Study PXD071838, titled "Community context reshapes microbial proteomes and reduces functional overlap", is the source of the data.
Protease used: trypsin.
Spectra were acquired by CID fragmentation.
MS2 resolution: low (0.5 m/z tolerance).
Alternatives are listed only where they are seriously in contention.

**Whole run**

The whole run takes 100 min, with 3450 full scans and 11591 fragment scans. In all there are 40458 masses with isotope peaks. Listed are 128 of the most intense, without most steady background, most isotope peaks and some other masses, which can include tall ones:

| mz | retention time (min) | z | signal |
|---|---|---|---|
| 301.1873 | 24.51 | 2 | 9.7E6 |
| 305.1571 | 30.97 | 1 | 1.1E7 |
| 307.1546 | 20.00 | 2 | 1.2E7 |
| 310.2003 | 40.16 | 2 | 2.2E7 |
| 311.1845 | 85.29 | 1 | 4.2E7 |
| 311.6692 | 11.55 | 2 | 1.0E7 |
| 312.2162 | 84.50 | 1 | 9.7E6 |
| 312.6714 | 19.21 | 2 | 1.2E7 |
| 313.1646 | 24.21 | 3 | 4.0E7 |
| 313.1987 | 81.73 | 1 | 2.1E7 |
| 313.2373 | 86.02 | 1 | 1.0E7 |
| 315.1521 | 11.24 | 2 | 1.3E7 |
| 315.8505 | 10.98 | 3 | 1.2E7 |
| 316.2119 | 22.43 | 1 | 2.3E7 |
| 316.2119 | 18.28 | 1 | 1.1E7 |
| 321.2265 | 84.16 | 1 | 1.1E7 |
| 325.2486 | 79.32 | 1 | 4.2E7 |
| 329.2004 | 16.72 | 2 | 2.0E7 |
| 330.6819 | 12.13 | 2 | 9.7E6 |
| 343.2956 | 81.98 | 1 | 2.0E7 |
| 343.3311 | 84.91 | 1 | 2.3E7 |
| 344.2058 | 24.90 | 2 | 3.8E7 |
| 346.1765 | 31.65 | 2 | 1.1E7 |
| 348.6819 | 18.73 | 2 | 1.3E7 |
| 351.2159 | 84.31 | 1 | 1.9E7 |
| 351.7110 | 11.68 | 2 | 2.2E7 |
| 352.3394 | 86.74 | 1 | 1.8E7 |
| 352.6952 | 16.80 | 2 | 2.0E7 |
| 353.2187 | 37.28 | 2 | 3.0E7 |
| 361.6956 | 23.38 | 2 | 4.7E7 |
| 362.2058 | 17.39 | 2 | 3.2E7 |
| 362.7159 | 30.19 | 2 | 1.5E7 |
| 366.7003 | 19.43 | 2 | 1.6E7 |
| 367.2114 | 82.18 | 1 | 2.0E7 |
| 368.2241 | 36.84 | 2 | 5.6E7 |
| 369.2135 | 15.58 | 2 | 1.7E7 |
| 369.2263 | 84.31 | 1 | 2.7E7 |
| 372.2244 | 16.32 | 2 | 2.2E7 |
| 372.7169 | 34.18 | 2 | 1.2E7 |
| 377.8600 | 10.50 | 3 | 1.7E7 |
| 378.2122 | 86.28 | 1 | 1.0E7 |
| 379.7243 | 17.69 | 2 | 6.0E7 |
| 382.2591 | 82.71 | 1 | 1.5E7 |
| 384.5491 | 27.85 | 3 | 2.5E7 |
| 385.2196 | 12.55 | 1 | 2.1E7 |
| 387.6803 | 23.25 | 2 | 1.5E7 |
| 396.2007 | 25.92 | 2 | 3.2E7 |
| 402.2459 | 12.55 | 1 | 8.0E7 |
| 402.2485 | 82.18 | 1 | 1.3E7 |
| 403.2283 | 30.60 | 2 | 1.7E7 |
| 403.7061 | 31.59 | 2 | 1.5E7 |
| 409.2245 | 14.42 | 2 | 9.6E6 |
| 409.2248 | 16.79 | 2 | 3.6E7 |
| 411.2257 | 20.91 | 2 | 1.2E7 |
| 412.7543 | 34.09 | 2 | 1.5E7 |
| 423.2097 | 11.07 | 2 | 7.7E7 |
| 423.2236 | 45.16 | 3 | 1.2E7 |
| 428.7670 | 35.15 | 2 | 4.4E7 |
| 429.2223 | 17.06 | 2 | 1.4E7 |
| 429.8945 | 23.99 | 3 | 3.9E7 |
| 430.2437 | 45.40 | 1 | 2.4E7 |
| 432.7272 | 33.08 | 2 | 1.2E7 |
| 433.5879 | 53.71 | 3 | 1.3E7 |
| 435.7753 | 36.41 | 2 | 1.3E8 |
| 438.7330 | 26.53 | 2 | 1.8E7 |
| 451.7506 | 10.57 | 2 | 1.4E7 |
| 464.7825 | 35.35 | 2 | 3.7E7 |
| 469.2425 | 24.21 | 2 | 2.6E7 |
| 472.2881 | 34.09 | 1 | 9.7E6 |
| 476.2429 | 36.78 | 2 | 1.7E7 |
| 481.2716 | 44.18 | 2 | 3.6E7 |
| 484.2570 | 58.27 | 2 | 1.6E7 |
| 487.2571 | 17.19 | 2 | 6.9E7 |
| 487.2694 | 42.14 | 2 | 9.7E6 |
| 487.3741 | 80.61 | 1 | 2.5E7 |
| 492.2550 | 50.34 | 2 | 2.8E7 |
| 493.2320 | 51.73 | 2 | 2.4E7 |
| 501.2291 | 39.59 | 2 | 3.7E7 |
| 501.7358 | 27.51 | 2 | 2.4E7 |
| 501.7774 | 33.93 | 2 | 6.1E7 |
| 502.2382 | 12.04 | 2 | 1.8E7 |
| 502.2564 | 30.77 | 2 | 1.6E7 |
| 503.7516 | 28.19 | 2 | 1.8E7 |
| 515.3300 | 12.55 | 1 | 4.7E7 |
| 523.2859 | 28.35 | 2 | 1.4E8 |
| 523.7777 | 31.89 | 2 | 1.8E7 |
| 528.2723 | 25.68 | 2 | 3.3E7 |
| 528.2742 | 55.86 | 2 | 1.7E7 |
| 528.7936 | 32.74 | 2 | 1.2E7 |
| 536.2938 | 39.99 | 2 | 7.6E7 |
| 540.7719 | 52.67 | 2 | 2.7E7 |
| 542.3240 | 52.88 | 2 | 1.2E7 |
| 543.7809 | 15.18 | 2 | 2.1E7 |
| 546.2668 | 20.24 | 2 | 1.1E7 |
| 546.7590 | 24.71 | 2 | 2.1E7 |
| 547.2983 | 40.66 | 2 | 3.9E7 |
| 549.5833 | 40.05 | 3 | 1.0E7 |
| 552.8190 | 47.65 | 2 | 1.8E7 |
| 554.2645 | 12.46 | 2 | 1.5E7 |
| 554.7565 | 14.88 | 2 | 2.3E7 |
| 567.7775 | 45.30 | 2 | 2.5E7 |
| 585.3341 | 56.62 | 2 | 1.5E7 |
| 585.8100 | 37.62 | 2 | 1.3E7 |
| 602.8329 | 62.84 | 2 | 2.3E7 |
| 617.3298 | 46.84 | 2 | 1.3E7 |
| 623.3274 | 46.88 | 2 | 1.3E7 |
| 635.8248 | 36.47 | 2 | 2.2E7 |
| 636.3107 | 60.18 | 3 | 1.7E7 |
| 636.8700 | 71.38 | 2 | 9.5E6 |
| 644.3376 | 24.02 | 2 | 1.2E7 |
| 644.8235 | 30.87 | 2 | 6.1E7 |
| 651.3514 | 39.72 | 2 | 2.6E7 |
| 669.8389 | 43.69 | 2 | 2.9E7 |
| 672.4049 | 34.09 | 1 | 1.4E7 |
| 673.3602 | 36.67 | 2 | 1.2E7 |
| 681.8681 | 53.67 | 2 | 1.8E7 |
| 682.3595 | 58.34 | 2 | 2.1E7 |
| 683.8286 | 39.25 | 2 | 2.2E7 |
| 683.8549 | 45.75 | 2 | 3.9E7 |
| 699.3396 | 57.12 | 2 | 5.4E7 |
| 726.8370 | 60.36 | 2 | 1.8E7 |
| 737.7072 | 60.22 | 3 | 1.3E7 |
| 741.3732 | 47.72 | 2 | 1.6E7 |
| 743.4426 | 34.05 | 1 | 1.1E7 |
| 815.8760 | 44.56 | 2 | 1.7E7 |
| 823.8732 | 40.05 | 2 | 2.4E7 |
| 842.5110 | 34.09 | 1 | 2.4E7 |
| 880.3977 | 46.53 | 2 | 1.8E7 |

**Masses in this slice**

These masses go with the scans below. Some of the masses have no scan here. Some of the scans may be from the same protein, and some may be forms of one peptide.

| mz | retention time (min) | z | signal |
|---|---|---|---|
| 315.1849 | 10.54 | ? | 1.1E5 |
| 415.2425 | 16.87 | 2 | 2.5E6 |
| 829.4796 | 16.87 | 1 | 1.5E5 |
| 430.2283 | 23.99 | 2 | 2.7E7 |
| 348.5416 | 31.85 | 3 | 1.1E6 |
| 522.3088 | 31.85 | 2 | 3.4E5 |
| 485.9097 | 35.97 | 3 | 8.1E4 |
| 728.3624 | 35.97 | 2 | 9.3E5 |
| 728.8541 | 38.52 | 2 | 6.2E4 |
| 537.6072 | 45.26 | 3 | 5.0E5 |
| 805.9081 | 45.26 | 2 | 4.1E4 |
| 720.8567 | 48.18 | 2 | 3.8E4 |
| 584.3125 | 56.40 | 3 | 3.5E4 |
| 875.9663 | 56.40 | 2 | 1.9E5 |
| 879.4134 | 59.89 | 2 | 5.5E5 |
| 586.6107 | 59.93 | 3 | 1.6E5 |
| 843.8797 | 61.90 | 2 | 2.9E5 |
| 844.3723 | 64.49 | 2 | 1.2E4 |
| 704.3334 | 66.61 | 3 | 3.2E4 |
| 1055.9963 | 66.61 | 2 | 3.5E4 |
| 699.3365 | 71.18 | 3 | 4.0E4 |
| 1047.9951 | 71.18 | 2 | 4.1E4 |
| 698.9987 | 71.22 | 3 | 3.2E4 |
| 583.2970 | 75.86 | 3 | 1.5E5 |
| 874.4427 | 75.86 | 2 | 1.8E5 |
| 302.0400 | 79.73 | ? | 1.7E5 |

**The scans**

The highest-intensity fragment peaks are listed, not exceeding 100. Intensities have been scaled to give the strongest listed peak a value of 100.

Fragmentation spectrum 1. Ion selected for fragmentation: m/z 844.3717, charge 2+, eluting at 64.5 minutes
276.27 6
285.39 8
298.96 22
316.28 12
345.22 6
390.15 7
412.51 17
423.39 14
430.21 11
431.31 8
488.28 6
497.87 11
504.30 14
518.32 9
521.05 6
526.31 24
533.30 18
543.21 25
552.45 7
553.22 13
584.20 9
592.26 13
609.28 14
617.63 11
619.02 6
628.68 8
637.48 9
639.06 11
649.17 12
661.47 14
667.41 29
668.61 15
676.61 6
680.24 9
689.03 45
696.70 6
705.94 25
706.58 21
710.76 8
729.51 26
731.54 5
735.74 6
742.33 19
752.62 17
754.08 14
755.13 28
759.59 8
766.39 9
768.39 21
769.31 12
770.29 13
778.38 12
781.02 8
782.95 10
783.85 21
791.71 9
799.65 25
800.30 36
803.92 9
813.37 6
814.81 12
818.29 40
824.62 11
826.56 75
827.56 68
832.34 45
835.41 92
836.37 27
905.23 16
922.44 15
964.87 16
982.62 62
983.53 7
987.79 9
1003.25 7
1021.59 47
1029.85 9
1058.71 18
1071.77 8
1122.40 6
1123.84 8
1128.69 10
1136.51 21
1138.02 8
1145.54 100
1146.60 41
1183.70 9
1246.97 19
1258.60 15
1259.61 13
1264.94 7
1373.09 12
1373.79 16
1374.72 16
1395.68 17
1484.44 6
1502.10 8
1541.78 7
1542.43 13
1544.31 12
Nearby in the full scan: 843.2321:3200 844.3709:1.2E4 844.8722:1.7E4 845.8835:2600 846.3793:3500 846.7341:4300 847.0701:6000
Annotated peaks:
276.27,y2
423.39,y3
552.45,y4
667.41,y5
766.39,y6
982.62,y8
1145.54,y9
1258.60,y10
1373.79,y11
430.21,b4
543.21,b5
706.58,b6
922.44,b8
1021.59,b9
1136.51,b10
1541.78,b13
526.31,b5-17
818.29,b7-17
1395.68,b12-17
668.61,y5 isotope
983.53,y8 isotope
1146.60,y9 isotope
1259.61,y10 isotope
1374.72,y11 isotope
Candidates:
#1 NAQ(deam)DIYESVDEFEK 0.60
#2 N(deam)AQDIYESVDEFEK 0.30
Source protein: Phosphoribosylformylglycinamidine synthase (SAMN02745229_03150, A0A1M6BFQ8, Butyrivibrio fibrisolvens)

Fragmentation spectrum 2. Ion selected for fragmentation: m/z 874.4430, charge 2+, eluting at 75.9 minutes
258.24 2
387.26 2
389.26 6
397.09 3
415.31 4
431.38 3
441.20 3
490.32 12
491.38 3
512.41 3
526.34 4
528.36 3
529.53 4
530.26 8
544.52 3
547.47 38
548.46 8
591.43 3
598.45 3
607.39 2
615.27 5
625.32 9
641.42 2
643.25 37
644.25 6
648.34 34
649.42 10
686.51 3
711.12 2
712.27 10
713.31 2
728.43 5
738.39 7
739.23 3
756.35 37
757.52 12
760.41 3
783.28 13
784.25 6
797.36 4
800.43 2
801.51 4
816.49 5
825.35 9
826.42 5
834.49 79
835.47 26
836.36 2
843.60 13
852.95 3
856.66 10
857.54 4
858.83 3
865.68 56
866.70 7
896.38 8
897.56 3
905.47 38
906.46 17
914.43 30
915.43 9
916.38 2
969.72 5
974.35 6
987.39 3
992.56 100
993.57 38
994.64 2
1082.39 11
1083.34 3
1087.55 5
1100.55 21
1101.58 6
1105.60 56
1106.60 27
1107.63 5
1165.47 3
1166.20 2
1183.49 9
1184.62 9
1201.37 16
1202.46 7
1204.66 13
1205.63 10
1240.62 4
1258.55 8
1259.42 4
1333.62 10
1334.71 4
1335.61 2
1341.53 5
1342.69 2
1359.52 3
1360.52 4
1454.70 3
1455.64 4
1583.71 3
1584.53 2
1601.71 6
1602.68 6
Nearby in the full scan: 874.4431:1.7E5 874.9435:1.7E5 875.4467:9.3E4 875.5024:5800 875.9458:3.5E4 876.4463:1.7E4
Annotated peaks:
389.26,y3
490.32,y4
547.47,y5
648.34,y6
834.49,y7
905.47,y8
992.56,y9
1105.60,y10
1204.66,y11
1333.62,y12
760.41,y14(2+)
415.31,b4
643.25,b6
756.35,b7
843.60,b8
914.43,b9
1100.55,b10
1258.55,b12
1359.52,b13
1601.71,b15
530.26,y5-17
816.49,y7-18
1087.55,y10-18
397.09,b4-18
526.34,b5-18
625.32,b6-18
738.39,b7-18
825.35,b8-18
896.38,b9-18
1082.39,b10-18
1183.49,b11-18
1240.62,b12-18
1454.70,b14-18
1583.71,b15-18
387.26,a4
615.27,a6
728.43,a7
865.68,parent-18(2+)
491.38,y4 isotope
548.46,y5 isotope
644.25,b6 isotope
649.42,y6 isotope
739.23,b7-18 isotope
757.52,b7 isotope
826.42,b8-18 isotope
835.47,y7 isotope
897.56,b9-18 isotope
906.46,y8 isotope
915.43,b9 isotope
993.57,y9 isotope
1083.34,b10-18 isotope
1101.58,b10 isotope
1106.60,y10 isotope
1205.63,y11 isotope
1259.42,b12 isotope
1334.71,y12 isotope
1584.53,b15-18 isotope
1602.68,b15 isotope
Candidates:
#1 IDGEEVLSAWTGTLEK 0.99
Source protein: Phosphoribosylformylglycinamidine synthase (SAMN02745229_03150, A0A1M6BFQ8, Butyrivibrio fibrisolvens)

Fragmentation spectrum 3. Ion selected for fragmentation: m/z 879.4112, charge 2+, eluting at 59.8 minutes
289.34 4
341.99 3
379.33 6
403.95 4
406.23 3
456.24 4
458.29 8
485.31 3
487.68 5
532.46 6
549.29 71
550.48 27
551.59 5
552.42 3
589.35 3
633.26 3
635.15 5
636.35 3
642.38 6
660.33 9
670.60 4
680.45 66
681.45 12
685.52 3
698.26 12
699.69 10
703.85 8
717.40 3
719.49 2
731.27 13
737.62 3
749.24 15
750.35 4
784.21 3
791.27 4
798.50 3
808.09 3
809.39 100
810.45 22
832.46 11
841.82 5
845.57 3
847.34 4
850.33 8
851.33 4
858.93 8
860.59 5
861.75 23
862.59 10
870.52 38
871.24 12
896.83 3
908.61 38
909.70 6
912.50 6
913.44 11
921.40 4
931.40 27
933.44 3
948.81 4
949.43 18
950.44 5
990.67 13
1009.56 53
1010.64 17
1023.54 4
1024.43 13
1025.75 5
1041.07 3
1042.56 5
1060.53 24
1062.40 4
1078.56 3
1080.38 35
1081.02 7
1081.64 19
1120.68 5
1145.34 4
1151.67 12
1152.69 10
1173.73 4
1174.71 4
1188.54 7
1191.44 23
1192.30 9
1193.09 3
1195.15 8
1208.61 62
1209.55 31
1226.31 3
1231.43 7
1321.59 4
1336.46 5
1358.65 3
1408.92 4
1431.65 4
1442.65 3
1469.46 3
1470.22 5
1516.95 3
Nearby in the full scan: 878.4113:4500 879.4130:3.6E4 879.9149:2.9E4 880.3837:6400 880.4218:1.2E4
Annotated peaks:
289.34,y3
549.29,y5
680.45,y6
809.39,y7
908.61,y8
1009.56,y9
1080.38,y10
1151.67,y11
1208.61,y12
1321.59,y13
749.24,b8
850.33,b9
949.43,b10
1078.56,b11
589.35,b6-18
660.33,b7-18
731.27,b8-18
832.46,b9-18
931.40,b10-18
1060.53,b11-18
1191.44,b12-18 or y12-17
870.52,parent-18(2+)
871.24,parent-17(2+)
550.48,y5 isotope
681.45,y6 isotope
750.35,b8 isotope
810.45,y7 isotope
851.33,b9 isotope
909.70,y8 isotope
950.44,b10 isotope
1010.64,y9 isotope
1152.69,y11 isotope
Candidates:
#1 FDSSIGAATVEMPYGGR 0.99
Source protein: Phosphoribosylformylglycinamidine synthase (SAMN02745229_03150, A0A1M6BFQ8, Butyrivibrio fibrisolvens)

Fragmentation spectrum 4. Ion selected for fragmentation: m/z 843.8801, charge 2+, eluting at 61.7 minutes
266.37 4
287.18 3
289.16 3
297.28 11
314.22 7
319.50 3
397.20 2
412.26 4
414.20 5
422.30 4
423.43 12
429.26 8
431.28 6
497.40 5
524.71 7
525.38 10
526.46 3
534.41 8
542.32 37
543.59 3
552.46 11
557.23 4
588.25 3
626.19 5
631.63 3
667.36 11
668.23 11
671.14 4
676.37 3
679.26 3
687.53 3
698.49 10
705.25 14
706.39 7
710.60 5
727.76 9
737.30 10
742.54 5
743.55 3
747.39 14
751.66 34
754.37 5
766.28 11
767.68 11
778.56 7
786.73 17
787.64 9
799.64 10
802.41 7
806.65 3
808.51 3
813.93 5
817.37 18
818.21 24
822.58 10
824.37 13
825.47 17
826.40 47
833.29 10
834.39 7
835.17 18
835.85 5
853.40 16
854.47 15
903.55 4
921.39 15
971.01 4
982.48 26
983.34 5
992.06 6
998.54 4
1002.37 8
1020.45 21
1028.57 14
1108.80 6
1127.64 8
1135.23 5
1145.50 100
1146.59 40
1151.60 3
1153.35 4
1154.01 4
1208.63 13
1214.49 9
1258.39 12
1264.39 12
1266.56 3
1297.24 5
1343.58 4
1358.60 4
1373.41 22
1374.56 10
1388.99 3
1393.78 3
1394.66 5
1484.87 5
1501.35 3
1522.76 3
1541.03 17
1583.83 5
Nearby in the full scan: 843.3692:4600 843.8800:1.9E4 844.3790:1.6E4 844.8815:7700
Annotated peaks:
423.43,y3
552.46,y4
667.36,y5
766.28,y6
853.40,y7
982.48,y8
1145.50,y9
1258.39,y10
1373.41,y11
751.66,y12(2+)
786.73,y13(2+)
314.22,b3
429.26,b4
542.32,b5
705.25,b6
921.39,b8
1020.45,b9
1264.39,b11
297.28,b3-17
412.26,b4-17
525.38,b5-17
817.37,b7-17
1002.37,b9-18
1394.66,b12-17
1522.76,b13-18
835.17,parent-18(2+)
526.46,b5-17 isotope
706.39,b6 isotope
983.34,y8 isotope
1146.59,y9 isotope
1374.56,y11 isotope
Candidates:
#1 NAQDIYESVDEFEK 0.99
Source protein: Phosphoribosylformylglycinamidine synthase (SAMN02745229_03150, A0A1M6BFQ8, Butyrivibrio fibrisolvens)

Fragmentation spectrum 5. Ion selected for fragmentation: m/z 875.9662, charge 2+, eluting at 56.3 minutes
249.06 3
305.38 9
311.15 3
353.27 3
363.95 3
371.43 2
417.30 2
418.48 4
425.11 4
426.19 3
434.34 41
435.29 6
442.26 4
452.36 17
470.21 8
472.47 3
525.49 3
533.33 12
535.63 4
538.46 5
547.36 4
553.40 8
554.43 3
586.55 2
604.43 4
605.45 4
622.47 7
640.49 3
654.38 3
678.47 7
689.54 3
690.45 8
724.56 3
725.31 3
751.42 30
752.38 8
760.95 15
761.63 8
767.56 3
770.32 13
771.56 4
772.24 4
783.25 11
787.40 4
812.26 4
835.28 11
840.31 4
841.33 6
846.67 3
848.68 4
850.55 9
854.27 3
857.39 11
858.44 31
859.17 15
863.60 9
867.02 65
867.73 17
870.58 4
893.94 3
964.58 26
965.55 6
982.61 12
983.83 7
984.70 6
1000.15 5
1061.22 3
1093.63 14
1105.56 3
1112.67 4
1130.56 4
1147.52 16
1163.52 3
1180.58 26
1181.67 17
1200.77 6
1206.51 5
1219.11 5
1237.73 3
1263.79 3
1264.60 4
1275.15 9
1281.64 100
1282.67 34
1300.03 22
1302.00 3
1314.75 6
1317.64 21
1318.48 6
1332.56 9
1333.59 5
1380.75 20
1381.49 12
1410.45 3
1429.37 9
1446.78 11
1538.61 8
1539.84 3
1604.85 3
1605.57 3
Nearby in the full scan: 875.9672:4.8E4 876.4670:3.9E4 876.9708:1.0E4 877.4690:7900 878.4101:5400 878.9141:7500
Annotated peaks:
305.38,y3
434.34,y4
533.33,y5
604.43,y6
751.42,y7
850.55,y8
964.58,y9
1093.63,y10
547.36,y10(2+)
1180.58,y11
1281.64,y12
1380.75,y13
470.21,b5
787.40,b8
1147.52,b11
1317.64,b13
1446.78,b14
1604.85,b16
1163.52,y11-17
1264.60,y12-17
760.95,y15-18(2+)
353.27,b4-18
452.36,b5-18
553.40,b6-18
640.49,b7-18
982.61,b10-18
1130.56,b11-17
442.26,a5
867.02,parent-18(2+)
435.29,y4 isotope
554.43,b6-18 isotope
752.38,y7 isotope
965.55,y9 isotope
1181.67,y11 isotope
1282.67,y12 isotope
1318.48,b13 isotope
Candidates:
#1 LVGTVTSENVFAVEGTK 0.99
Source protein: Phosphoribosylformylglycinamidine synthase (SAMN02745229_03150, A0A1M6BFQ8, Butyrivibrio fibrisolvens)

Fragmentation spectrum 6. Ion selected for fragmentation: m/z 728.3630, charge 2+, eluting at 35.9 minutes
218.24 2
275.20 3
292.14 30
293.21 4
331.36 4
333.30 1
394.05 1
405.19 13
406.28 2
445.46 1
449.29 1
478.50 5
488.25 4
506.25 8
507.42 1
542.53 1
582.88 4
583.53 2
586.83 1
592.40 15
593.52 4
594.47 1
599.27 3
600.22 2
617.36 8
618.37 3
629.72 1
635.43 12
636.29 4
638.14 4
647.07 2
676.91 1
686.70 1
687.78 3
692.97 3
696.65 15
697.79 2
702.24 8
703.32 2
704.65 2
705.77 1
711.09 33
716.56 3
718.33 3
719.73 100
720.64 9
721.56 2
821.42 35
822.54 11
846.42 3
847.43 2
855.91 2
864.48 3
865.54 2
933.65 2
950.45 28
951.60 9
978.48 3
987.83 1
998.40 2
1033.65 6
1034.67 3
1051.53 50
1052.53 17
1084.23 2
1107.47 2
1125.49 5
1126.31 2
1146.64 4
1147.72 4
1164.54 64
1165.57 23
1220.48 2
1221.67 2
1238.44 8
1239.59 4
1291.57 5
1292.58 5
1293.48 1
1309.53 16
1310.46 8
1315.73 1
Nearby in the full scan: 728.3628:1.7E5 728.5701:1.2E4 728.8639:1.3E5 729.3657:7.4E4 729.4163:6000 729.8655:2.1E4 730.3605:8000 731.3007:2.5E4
Annotated peaks:
331.36,y3
592.40,y5
821.42,y7
950.45,y8
1051.53,y9
1164.54,y10
582.88,y10(2+)
292.14,b2
405.19,b3
506.25,b4
635.43,b5
864.48,b7
978.48,b8
1125.49,b9
1238.44,b10
1309.53,b11
1146.64,y10-18
275.20,b2-17
488.25,b4-18
617.36,b5-18
718.33,b6-18
846.42,b7-18
1107.47,b9-18
1220.48,b10-18
1291.57,b11-18
719.73,parent-18(2+)
406.28,b3 isotope
507.42,b4 isotope
593.52,y5 isotope
636.29,b5 isotope
822.54,y7 isotope
865.54,b7 isotope
951.60,y8 isotope
1052.53,y9 isotope
1126.31,b9 isotope
1165.57,y10 isotope
1239.59,b10 isotope
1310.46,b11 isotope
Candidates:
#1 YQLTETQNM(ox)IAK 0.99
Source protein: Phosphoribosylformylglycinamidine synthase (SAMN02745229_03150, A0A1M6BFQ8, Butyrivibrio fibrisolvens)

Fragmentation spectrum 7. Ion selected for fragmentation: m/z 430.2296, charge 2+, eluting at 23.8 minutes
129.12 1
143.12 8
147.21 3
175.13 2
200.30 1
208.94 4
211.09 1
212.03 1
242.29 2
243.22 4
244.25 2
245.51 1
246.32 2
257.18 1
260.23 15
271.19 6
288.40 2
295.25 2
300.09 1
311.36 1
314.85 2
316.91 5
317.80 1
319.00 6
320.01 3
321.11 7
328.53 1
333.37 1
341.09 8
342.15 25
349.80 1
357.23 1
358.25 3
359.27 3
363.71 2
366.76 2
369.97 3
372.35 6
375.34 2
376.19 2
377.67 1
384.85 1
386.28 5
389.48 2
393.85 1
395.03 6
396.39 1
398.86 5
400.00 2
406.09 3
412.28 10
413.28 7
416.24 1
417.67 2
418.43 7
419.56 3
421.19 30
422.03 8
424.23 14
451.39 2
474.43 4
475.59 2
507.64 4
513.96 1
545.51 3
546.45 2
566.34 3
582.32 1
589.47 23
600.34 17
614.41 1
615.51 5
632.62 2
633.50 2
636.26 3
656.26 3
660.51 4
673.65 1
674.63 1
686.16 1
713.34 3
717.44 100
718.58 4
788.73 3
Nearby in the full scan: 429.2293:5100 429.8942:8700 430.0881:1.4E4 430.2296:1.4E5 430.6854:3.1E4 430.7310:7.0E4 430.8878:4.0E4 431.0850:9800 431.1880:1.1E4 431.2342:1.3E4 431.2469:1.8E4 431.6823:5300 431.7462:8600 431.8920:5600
Annotated peaks:
147.21,y1
260.23,y2
375.34,y3
474.43,y4
589.47,y5
660.51,y6
717.44,y7
359.27,y7(2+)
143.12,b2
271.19,b4
386.28,b5
600.34,b7
713.34,b8
421.19,parent-18(2+)
475.59,y4 isotope
718.58,y7 isotope
Candidates:
#1 AAGADVDIK 0.99
Source protein: Phosphoribosylformylglycinamidine synthase (SAMN02745229_03150, A0A1M6BFQ8, Butyrivibrio fibrisolvens)

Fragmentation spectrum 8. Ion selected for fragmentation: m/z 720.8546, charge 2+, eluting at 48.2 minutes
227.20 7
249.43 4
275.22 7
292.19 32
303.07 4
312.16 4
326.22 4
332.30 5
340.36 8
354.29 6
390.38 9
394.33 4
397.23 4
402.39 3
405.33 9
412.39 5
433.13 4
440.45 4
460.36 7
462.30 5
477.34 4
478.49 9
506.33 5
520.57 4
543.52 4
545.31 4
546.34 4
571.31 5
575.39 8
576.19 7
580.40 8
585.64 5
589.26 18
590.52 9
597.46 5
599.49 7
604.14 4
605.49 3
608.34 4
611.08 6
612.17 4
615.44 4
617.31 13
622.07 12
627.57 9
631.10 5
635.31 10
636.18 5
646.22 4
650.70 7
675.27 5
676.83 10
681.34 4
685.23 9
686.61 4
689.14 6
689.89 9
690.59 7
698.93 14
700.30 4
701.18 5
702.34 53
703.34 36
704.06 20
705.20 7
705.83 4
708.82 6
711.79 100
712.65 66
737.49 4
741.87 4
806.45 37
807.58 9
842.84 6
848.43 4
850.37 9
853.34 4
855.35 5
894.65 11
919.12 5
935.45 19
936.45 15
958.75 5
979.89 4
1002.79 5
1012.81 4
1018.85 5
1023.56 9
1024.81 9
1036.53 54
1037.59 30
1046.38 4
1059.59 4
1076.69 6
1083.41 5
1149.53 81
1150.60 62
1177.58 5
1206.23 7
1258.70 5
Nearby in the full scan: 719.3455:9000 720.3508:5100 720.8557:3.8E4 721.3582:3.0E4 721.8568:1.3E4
Relative to scan 6, this peptide measures about 15.02 Da lighter. The peaks in common include scan 6's b2, b3, b4 and b5. Shifted by that mass, divided by the ion's charge: that scan's y7 to 806.45, y8 to 935.45, y9 to 1036.53, y10 to 1149.53, y10(2+) to 575.39.
Annotated peaks:
462.30,y4
806.45,y7
935.45,y8
1036.53,y9
1149.53,y10
575.39,y10(2+)
292.19,b2
405.33,b3
506.33,b4
635.31,b5
617.31,b5-18
848.43,b7-17
711.79,parent-18(2+)
636.18,b5 isotope
807.58,y7 isotope
1037.59,y9 isotope
1150.60,y10 isotope
Candidates:
#1 YQLTETQ(deam)NMIAK 0.75
Source protein: Phosphoribosylformylglycinamidine synthase (SAMN02745229_03150, A0A1M6BFQ8, Butyrivibrio fibrisolvens), if the peptide is right

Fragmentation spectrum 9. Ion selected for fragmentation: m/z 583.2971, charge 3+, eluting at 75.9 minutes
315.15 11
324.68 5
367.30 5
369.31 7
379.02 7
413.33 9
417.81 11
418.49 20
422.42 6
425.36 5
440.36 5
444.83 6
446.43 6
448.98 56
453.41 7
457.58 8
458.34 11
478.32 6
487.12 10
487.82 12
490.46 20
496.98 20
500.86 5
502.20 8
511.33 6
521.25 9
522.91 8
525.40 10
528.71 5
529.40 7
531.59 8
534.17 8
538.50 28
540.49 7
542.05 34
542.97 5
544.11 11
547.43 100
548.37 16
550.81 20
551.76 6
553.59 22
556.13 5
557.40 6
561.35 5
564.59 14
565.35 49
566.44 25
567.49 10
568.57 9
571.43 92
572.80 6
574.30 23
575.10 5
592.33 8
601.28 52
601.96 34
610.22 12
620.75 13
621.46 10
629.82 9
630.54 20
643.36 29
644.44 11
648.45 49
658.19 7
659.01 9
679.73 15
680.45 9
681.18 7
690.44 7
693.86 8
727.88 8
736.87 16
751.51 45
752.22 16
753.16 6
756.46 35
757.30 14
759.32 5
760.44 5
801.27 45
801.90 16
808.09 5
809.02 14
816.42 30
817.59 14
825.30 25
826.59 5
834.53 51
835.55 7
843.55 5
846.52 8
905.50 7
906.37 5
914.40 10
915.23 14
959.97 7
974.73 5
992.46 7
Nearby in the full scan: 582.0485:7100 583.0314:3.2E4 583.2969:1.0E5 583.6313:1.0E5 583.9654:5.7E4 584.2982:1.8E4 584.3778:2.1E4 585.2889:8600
The same neutral mass as scan 2, at another charge and at about the same time. The peaks in common include that scan's b7, b8, y4, y5, y6, y7, y8 and y14(2+).
Annotated peaks:
490.46,y4
547.43,y5
648.45,y6
834.53,y7
417.81,y7(2+)
905.50,y8
453.41,y8(2+)
496.98,y9(2+)
553.59,y10(2+)
760.44,y14(2+)
643.36,b6
756.46,b7
843.55,b8
550.81,b10(2+)
601.28,b11(2+)
629.82,b12(2+)
680.45,b13(2+)
736.87,b14(2+)
801.27,b15(2+)
529.40,y5-18
448.98,b9-18(2+)
542.05,b10-18(2+)
548.37,y5 isotope
644.44,b6 isotope
757.30,b7 isotope
835.55,y7 isotope
906.37,y8 isotope
Candidates:
#1 IDGEEVLSAWTGTLEK 0.99
Source protein: Phosphoribosylformylglycinamidine synthase (SAMN02745229_03150, A0A1M6BFQ8, Butyrivibrio fibrisolvens)

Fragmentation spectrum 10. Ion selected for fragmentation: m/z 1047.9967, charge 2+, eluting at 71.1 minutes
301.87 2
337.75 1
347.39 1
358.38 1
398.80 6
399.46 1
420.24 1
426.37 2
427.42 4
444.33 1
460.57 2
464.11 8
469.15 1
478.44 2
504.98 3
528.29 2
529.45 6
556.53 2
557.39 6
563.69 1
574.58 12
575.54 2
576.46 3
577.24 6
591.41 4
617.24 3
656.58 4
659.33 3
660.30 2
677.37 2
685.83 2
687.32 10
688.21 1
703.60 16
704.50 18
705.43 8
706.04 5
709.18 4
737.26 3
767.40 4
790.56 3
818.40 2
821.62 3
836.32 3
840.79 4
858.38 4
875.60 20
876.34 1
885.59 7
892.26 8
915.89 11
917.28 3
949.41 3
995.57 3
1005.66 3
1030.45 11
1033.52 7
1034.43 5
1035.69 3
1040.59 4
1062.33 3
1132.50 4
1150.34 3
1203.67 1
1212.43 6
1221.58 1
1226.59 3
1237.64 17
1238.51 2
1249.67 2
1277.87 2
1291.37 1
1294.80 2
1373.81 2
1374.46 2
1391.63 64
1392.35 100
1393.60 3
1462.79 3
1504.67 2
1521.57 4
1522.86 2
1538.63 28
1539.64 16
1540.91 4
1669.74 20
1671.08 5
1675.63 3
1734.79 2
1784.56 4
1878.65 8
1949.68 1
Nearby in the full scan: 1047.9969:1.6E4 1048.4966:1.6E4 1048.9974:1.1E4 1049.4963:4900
Annotated peaks:
574.58,y6
703.60,y7
818.40,y8
875.60,y9
1033.52,y11
1237.64,y13
1294.80,y14
1391.63,y15
1538.63,y16
1669.74,y17
892.26,y18(2+)
426.37,b4
704.50,b6
915.89,b9
1277.87,b13
1373.81,y15-18
687.32,b6-17
1132.50,b11-17
529.45,a5
1249.67,a13
575.54,y6 isotope
688.21,b6-17 isotope
705.43,b6 isotope
1034.43,y11 isotope
1238.51,y13 isotope
1539.64,y16 isotope
Candidates:
#1 AQIIMFPGGFSAGDEPDGSAK 0.98
Source protein: Phosphoribosylformylglycinamidine synthase (SAMN02745229_03150, A0A1M6BFQ8, Butyrivibrio fibrisolvens)

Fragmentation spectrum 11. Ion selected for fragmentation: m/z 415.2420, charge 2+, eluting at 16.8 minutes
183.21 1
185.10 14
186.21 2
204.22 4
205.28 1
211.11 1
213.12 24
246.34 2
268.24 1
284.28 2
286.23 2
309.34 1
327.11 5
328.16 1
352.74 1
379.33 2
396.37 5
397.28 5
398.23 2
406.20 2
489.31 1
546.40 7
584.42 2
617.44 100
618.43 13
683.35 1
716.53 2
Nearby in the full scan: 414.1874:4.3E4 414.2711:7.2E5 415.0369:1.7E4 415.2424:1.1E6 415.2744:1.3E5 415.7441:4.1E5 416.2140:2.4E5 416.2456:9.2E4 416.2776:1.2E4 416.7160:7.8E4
Annotated peaks:
546.40,y6
617.44,y7
716.53,y8
213.12,b2
284.28,b3
584.42,b7
185.10,a2
618.43,y7 isotope
Candidates:
#1 IVAGGGEVK 0.99
Source protein: Phosphoribosylformylglycinamidine synthase (SAMN02745229_03150, A0A1M6BFQ8, Butyrivibrio fibrisolvens)

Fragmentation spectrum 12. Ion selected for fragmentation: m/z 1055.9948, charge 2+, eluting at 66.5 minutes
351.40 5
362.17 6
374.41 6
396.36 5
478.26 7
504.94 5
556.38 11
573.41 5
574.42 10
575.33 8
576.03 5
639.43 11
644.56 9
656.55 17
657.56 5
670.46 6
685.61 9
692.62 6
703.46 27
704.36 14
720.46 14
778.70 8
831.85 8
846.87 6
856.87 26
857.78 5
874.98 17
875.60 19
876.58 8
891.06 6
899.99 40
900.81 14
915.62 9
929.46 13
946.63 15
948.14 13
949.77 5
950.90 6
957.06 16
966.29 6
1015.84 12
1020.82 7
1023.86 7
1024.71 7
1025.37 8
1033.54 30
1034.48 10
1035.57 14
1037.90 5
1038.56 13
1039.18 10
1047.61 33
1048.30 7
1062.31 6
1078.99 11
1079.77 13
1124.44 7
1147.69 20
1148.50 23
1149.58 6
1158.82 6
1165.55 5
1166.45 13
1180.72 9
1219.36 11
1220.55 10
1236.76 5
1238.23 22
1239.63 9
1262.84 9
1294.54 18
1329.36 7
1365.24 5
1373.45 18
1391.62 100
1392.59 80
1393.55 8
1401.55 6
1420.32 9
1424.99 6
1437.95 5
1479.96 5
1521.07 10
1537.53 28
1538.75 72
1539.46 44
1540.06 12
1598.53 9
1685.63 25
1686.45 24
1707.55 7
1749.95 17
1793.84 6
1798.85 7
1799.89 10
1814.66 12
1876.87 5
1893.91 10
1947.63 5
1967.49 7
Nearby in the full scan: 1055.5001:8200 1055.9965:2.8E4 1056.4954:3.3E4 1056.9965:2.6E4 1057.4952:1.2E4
Compared with scan 10, this peptide measures about 16.00 Da heavier. The peaks in common include scan 10's y6, y9, y11, y14, y15 and y16. Shifted by that mass, divided by the ion's charge: scan 10's b6 to 720.46, y17 to 1685.63, y18(2+) to 899.99.
Annotated peaks:
362.17,y4
574.42,y6
875.60,y9
946.63,y10
1033.54,y11
1180.72,y12
1294.54,y14
1391.62,y15
1538.75,y16
1685.63,y17
1798.85,y18
899.99,y18(2+)
1020.82,y20(2+)
573.41,b5
720.46,b6
1165.55,b11
1236.76,b12
1537.53,b15
1749.95,b17
1893.91,b19
929.46,y10-17
1147.69,b11-18
1148.50,b11-17
1876.87,b19-17
692.62,a6
556.38,b5-17 or y6-18
703.46,y7 or b6-17
876.58,y9 isotope
1034.48,y11 isotope
1149.58,b11-17 isotope
1392.59,y15 isotope
1686.45,y17 isotope
1799.89,y18 isotope
Candidates:
#1 AQIIM(ox)FPGGFSAGDEPDGSAK 0.99
Source protein: Phosphoribosylformylglycinamidine synthase (SAMN02745229_03150, A0A1M6BFQ8, Butyrivibrio fibrisolvens)

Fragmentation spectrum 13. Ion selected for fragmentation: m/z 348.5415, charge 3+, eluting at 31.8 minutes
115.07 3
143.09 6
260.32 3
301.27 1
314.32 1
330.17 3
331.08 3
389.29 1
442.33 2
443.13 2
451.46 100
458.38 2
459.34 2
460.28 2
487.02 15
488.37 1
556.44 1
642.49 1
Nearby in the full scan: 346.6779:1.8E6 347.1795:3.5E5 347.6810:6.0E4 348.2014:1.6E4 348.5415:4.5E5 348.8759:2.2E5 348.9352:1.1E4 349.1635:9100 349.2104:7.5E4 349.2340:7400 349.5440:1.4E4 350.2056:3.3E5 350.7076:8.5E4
Annotated peaks:
260.32,y2
451.46,y8(2+)
487.02,y9(2+)
143.09,b2
556.44,b6
115.07,a2
Candidates:
#1 AAGDKLVELK 0.99
Source protein: Phosphoribosylformylglycinamidine synthase (SAMN02745229_03150, A0A1M6BFQ8, Butyrivibrio fibrisolvens)

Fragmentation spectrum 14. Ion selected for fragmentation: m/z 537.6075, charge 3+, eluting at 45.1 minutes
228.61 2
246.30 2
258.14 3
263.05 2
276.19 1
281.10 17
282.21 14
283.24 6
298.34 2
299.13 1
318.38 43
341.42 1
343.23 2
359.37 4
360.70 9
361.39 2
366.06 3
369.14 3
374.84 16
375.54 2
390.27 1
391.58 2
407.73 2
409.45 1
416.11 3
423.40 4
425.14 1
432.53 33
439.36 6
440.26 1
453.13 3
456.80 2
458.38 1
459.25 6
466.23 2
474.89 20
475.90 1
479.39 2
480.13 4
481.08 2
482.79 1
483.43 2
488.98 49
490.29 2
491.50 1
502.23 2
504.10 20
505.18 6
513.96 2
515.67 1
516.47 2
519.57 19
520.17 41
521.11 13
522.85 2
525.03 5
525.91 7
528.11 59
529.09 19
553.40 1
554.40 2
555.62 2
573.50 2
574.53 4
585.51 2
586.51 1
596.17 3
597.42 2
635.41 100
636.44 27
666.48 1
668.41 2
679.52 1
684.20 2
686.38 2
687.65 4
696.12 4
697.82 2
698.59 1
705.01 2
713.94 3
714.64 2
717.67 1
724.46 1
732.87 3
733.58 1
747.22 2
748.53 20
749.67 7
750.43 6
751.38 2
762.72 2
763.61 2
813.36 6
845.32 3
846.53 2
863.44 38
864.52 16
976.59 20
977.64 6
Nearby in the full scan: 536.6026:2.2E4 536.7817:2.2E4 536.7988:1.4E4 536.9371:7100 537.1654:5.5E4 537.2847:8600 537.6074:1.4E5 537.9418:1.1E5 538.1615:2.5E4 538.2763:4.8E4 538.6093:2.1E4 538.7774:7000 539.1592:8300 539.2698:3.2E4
Annotated peaks:
635.41,y5
318.38,y5(2+)
513.96,y8(2+)
713.94,y11(2+)
585.51,b5
863.44,b7
976.59,b8
488.98,b8(2+)
374.84,y6(2+) or b6(2+)
432.53,y7(2+) or b7(2+)
748.53,y6 or b6
636.44,y5 isotope
864.52,b7 isotope
977.64,b8 isotope
Candidates:
#1 IARDEYDLPVYEK 0.99
Source protein: Phosphoribosylformylglycinamidine synthase (SAMN02745229_03150, A0A1M6BFQ8, Butyrivibrio fibrisolvens)

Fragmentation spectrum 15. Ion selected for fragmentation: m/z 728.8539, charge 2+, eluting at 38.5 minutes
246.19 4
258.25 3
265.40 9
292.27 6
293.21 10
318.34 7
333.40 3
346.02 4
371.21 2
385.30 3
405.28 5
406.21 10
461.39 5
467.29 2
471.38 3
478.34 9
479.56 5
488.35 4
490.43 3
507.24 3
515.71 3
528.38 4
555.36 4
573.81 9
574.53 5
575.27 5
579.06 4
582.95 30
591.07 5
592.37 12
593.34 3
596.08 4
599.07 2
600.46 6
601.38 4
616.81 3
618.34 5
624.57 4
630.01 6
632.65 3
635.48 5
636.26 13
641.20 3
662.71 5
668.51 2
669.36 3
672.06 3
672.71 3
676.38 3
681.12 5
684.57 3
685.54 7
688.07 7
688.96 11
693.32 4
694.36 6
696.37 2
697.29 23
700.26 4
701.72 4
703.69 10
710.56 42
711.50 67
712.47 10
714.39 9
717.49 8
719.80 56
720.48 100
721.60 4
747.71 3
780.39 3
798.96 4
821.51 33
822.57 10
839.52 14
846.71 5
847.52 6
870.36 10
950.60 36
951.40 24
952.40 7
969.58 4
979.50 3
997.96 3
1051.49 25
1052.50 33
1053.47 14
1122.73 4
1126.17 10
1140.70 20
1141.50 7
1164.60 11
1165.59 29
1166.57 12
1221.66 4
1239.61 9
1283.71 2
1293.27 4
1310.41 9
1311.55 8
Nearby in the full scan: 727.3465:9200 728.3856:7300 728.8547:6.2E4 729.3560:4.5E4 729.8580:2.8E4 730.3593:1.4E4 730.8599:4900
Relative to scan 6, this peptide measures about 0.98 Da heavier. Recurring here: that scan's y5, y7, y8, y9, y10 and y10(2+).
Annotated peaks:
478.34,y4
592.37,y5
720.48,y6
821.51,y7
950.60,y8
1051.49,y9
1164.60,y10
582.95,y10(2+)
293.21,b2
406.21,b3
507.24,b4
636.26,b5
979.50,b8
1239.61,b10
1310.41,b11
573.81,y10-18(2+)
618.34,b5-18
847.52,b7-18
1221.66,b10-18
719.80,parent-18(2+)
593.34,y5 isotope
721.60,y6 isotope
822.57,y7 isotope
951.40,y8 isotope
1311.55,b11 isotope
Candidates:
#1 YQ(deam)LTETQNM(ox)IAK 0.95
Source protein: Phosphoribosylformylglycinamidine synthase (SAMN02745229_03150, A0A1M6BFQ8, Butyrivibrio fibrisolvens)

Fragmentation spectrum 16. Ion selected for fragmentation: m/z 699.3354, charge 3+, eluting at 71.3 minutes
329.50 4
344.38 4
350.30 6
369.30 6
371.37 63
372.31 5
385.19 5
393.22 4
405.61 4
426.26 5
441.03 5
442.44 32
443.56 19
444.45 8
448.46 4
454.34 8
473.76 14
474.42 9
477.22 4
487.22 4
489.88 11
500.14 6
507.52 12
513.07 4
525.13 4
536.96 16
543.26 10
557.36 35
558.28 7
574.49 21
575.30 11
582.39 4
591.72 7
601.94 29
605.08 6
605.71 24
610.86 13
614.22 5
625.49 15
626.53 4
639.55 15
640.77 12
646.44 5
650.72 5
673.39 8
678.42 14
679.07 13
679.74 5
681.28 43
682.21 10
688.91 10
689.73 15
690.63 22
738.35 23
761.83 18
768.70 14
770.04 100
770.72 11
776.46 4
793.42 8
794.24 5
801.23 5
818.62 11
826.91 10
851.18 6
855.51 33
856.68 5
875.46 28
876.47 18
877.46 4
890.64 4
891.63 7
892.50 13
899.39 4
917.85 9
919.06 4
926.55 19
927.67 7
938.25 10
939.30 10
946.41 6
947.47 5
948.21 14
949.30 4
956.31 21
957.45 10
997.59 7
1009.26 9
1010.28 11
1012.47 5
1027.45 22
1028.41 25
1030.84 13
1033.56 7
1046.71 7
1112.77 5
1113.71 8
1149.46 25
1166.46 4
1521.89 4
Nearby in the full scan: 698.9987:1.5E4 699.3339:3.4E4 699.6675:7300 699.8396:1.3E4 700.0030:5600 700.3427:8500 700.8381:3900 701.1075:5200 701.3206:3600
Annotated peaks:
477.22,y5
574.49,y6
818.62,y8
875.46,y9
946.41,y10
473.76,y10(2+)
1033.56,y11
770.04,y16(2+)
1012.47,y20(2+)
426.26,b4
557.36,b5
1149.46,b11
639.55,b13(2+)
1521.89,b15
601.94,b12-18(2+)
558.28,b5 isotope
876.47,y9 isotope
947.47,y10 isotope
Candidates:
#1 AQIIMFPGGFSAGDEPDGSAK at M+1 0.99
Source protein: Phosphoribosylformylglycinamidine synthase (SAMN02745229_03150, A0A1M6BFQ8, Butyrivibrio fibrisolvens)

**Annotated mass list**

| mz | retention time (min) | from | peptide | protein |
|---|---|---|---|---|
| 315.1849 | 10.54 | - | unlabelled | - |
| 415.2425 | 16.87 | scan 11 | IVAGGGEVK | Phosphoribosylformylglycinamidine synthase (A0A1M6BFQ8) |
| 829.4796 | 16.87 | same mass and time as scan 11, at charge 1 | IVAGGGEVK | Phosphoribosylformylglycinamidine synthase (A0A1M6BFQ8) |
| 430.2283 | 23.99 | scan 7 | AAGADVDIK | Phosphoribosylformylglycinamidine synthase (A0A1M6BFQ8) |
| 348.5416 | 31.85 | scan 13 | AAGDKLVELK | Phosphoribosylformylglycinamidine synthase (A0A1M6BFQ8) |
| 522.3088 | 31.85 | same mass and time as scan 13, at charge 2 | AAGDKLVELK | Phosphoribosylformylglycinamidine synthase (A0A1M6BFQ8) |
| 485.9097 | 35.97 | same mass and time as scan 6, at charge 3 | YQLTETQNM(ox)IAK | Phosphoribosylformylglycinamidine synthase (A0A1M6BFQ8) |
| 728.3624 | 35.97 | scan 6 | YQLTETQNM(ox)IAK | Phosphoribosylformylglycinamidine synthase (A0A1M6BFQ8) |
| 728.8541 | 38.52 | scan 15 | YQ(deam)LTETQNM(ox)IAK | Phosphoribosylformylglycinamidine synthase (A0A1M6BFQ8) |
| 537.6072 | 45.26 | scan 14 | IARDEYDLPVYEK | Phosphoribosylformylglycinamidine synthase (A0A1M6BFQ8) |
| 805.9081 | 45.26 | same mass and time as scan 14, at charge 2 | IARDEYDLPVYEK | Phosphoribosylformylglycinamidine synthase (A0A1M6BFQ8) |
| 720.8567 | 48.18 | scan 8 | YQLTETQ(deam)NMIAK (uncertain) | Phosphoribosylformylglycinamidine synthase (A0A1M6BFQ8), if the peptide is right |
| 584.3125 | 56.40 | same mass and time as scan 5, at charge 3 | LVGTVTSENVFAVEGTK | Phosphoribosylformylglycinamidine synthase (A0A1M6BFQ8) |
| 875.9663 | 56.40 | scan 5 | LVGTVTSENVFAVEGTK | Phosphoribosylformylglycinamidine synthase (A0A1M6BFQ8) |
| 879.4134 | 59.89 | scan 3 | FDSSIGAATVEMPYGGR | Phosphoribosylformylglycinamidine synthase (A0A1M6BFQ8) |
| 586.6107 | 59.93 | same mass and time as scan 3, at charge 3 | FDSSIGAATVEMPYGGR | Phosphoribosylformylglycinamidine synthase (A0A1M6BFQ8) |
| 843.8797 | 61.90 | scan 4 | NAQDIYESVDEFEK | Phosphoribosylformylglycinamidine synthase (A0A1M6BFQ8) |
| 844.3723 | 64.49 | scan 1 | NAQ(deam)DIYESVDEFEK (site uncertain) | Phosphoribosylformylglycinamidine synthase (A0A1M6BFQ8) |
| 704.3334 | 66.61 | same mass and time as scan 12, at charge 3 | AQIIM(ox)FPGGFSAGDEPDGSAK | Phosphoribosylformylglycinamidine synthase (A0A1M6BFQ8) |
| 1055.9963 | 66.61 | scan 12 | AQIIM(ox)FPGGFSAGDEPDGSAK | Phosphoribosylformylglycinamidine synthase (A0A1M6BFQ8) |
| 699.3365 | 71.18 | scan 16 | AQIIMFPGGFSAGDEPDGSAK at M+1 | Phosphoribosylformylglycinamidine synthase (A0A1M6BFQ8) |
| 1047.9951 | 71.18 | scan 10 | AQIIMFPGGFSAGDEPDGSAK | Phosphoribosylformylglycinamidine synthase (A0A1M6BFQ8) |
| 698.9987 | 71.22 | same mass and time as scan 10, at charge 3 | AQIIMFPGGFSAGDEPDGSAK | Phosphoribosylformylglycinamidine synthase (A0A1M6BFQ8) |
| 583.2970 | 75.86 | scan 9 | IDGEEVLSAWTGTLEK | Phosphoribosylformylglycinamidine synthase (A0A1M6BFQ8) |
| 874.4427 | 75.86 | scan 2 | IDGEEVLSAWTGTLEK | Phosphoribosylformylglycinamidine synthase (A0A1M6BFQ8) |
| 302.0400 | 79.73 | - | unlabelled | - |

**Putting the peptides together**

- Scans 1, 2, 3, 4, 5, 6, 7, 9, 10, 11, 12, 13, 14, 15 and 16: 10 peptides of Phosphoribosylformylglycinamidine synthase (SAMN02745229_03150, A0A1M6BFQ8, Butyrivibrio fibrisolvens). These scans cover residues 675-703, 745-753, 834-856, 938-970, 1025-1033, 1039-1052 and 1057-1077 of its 1266 residues. Scan 8 may belong here too.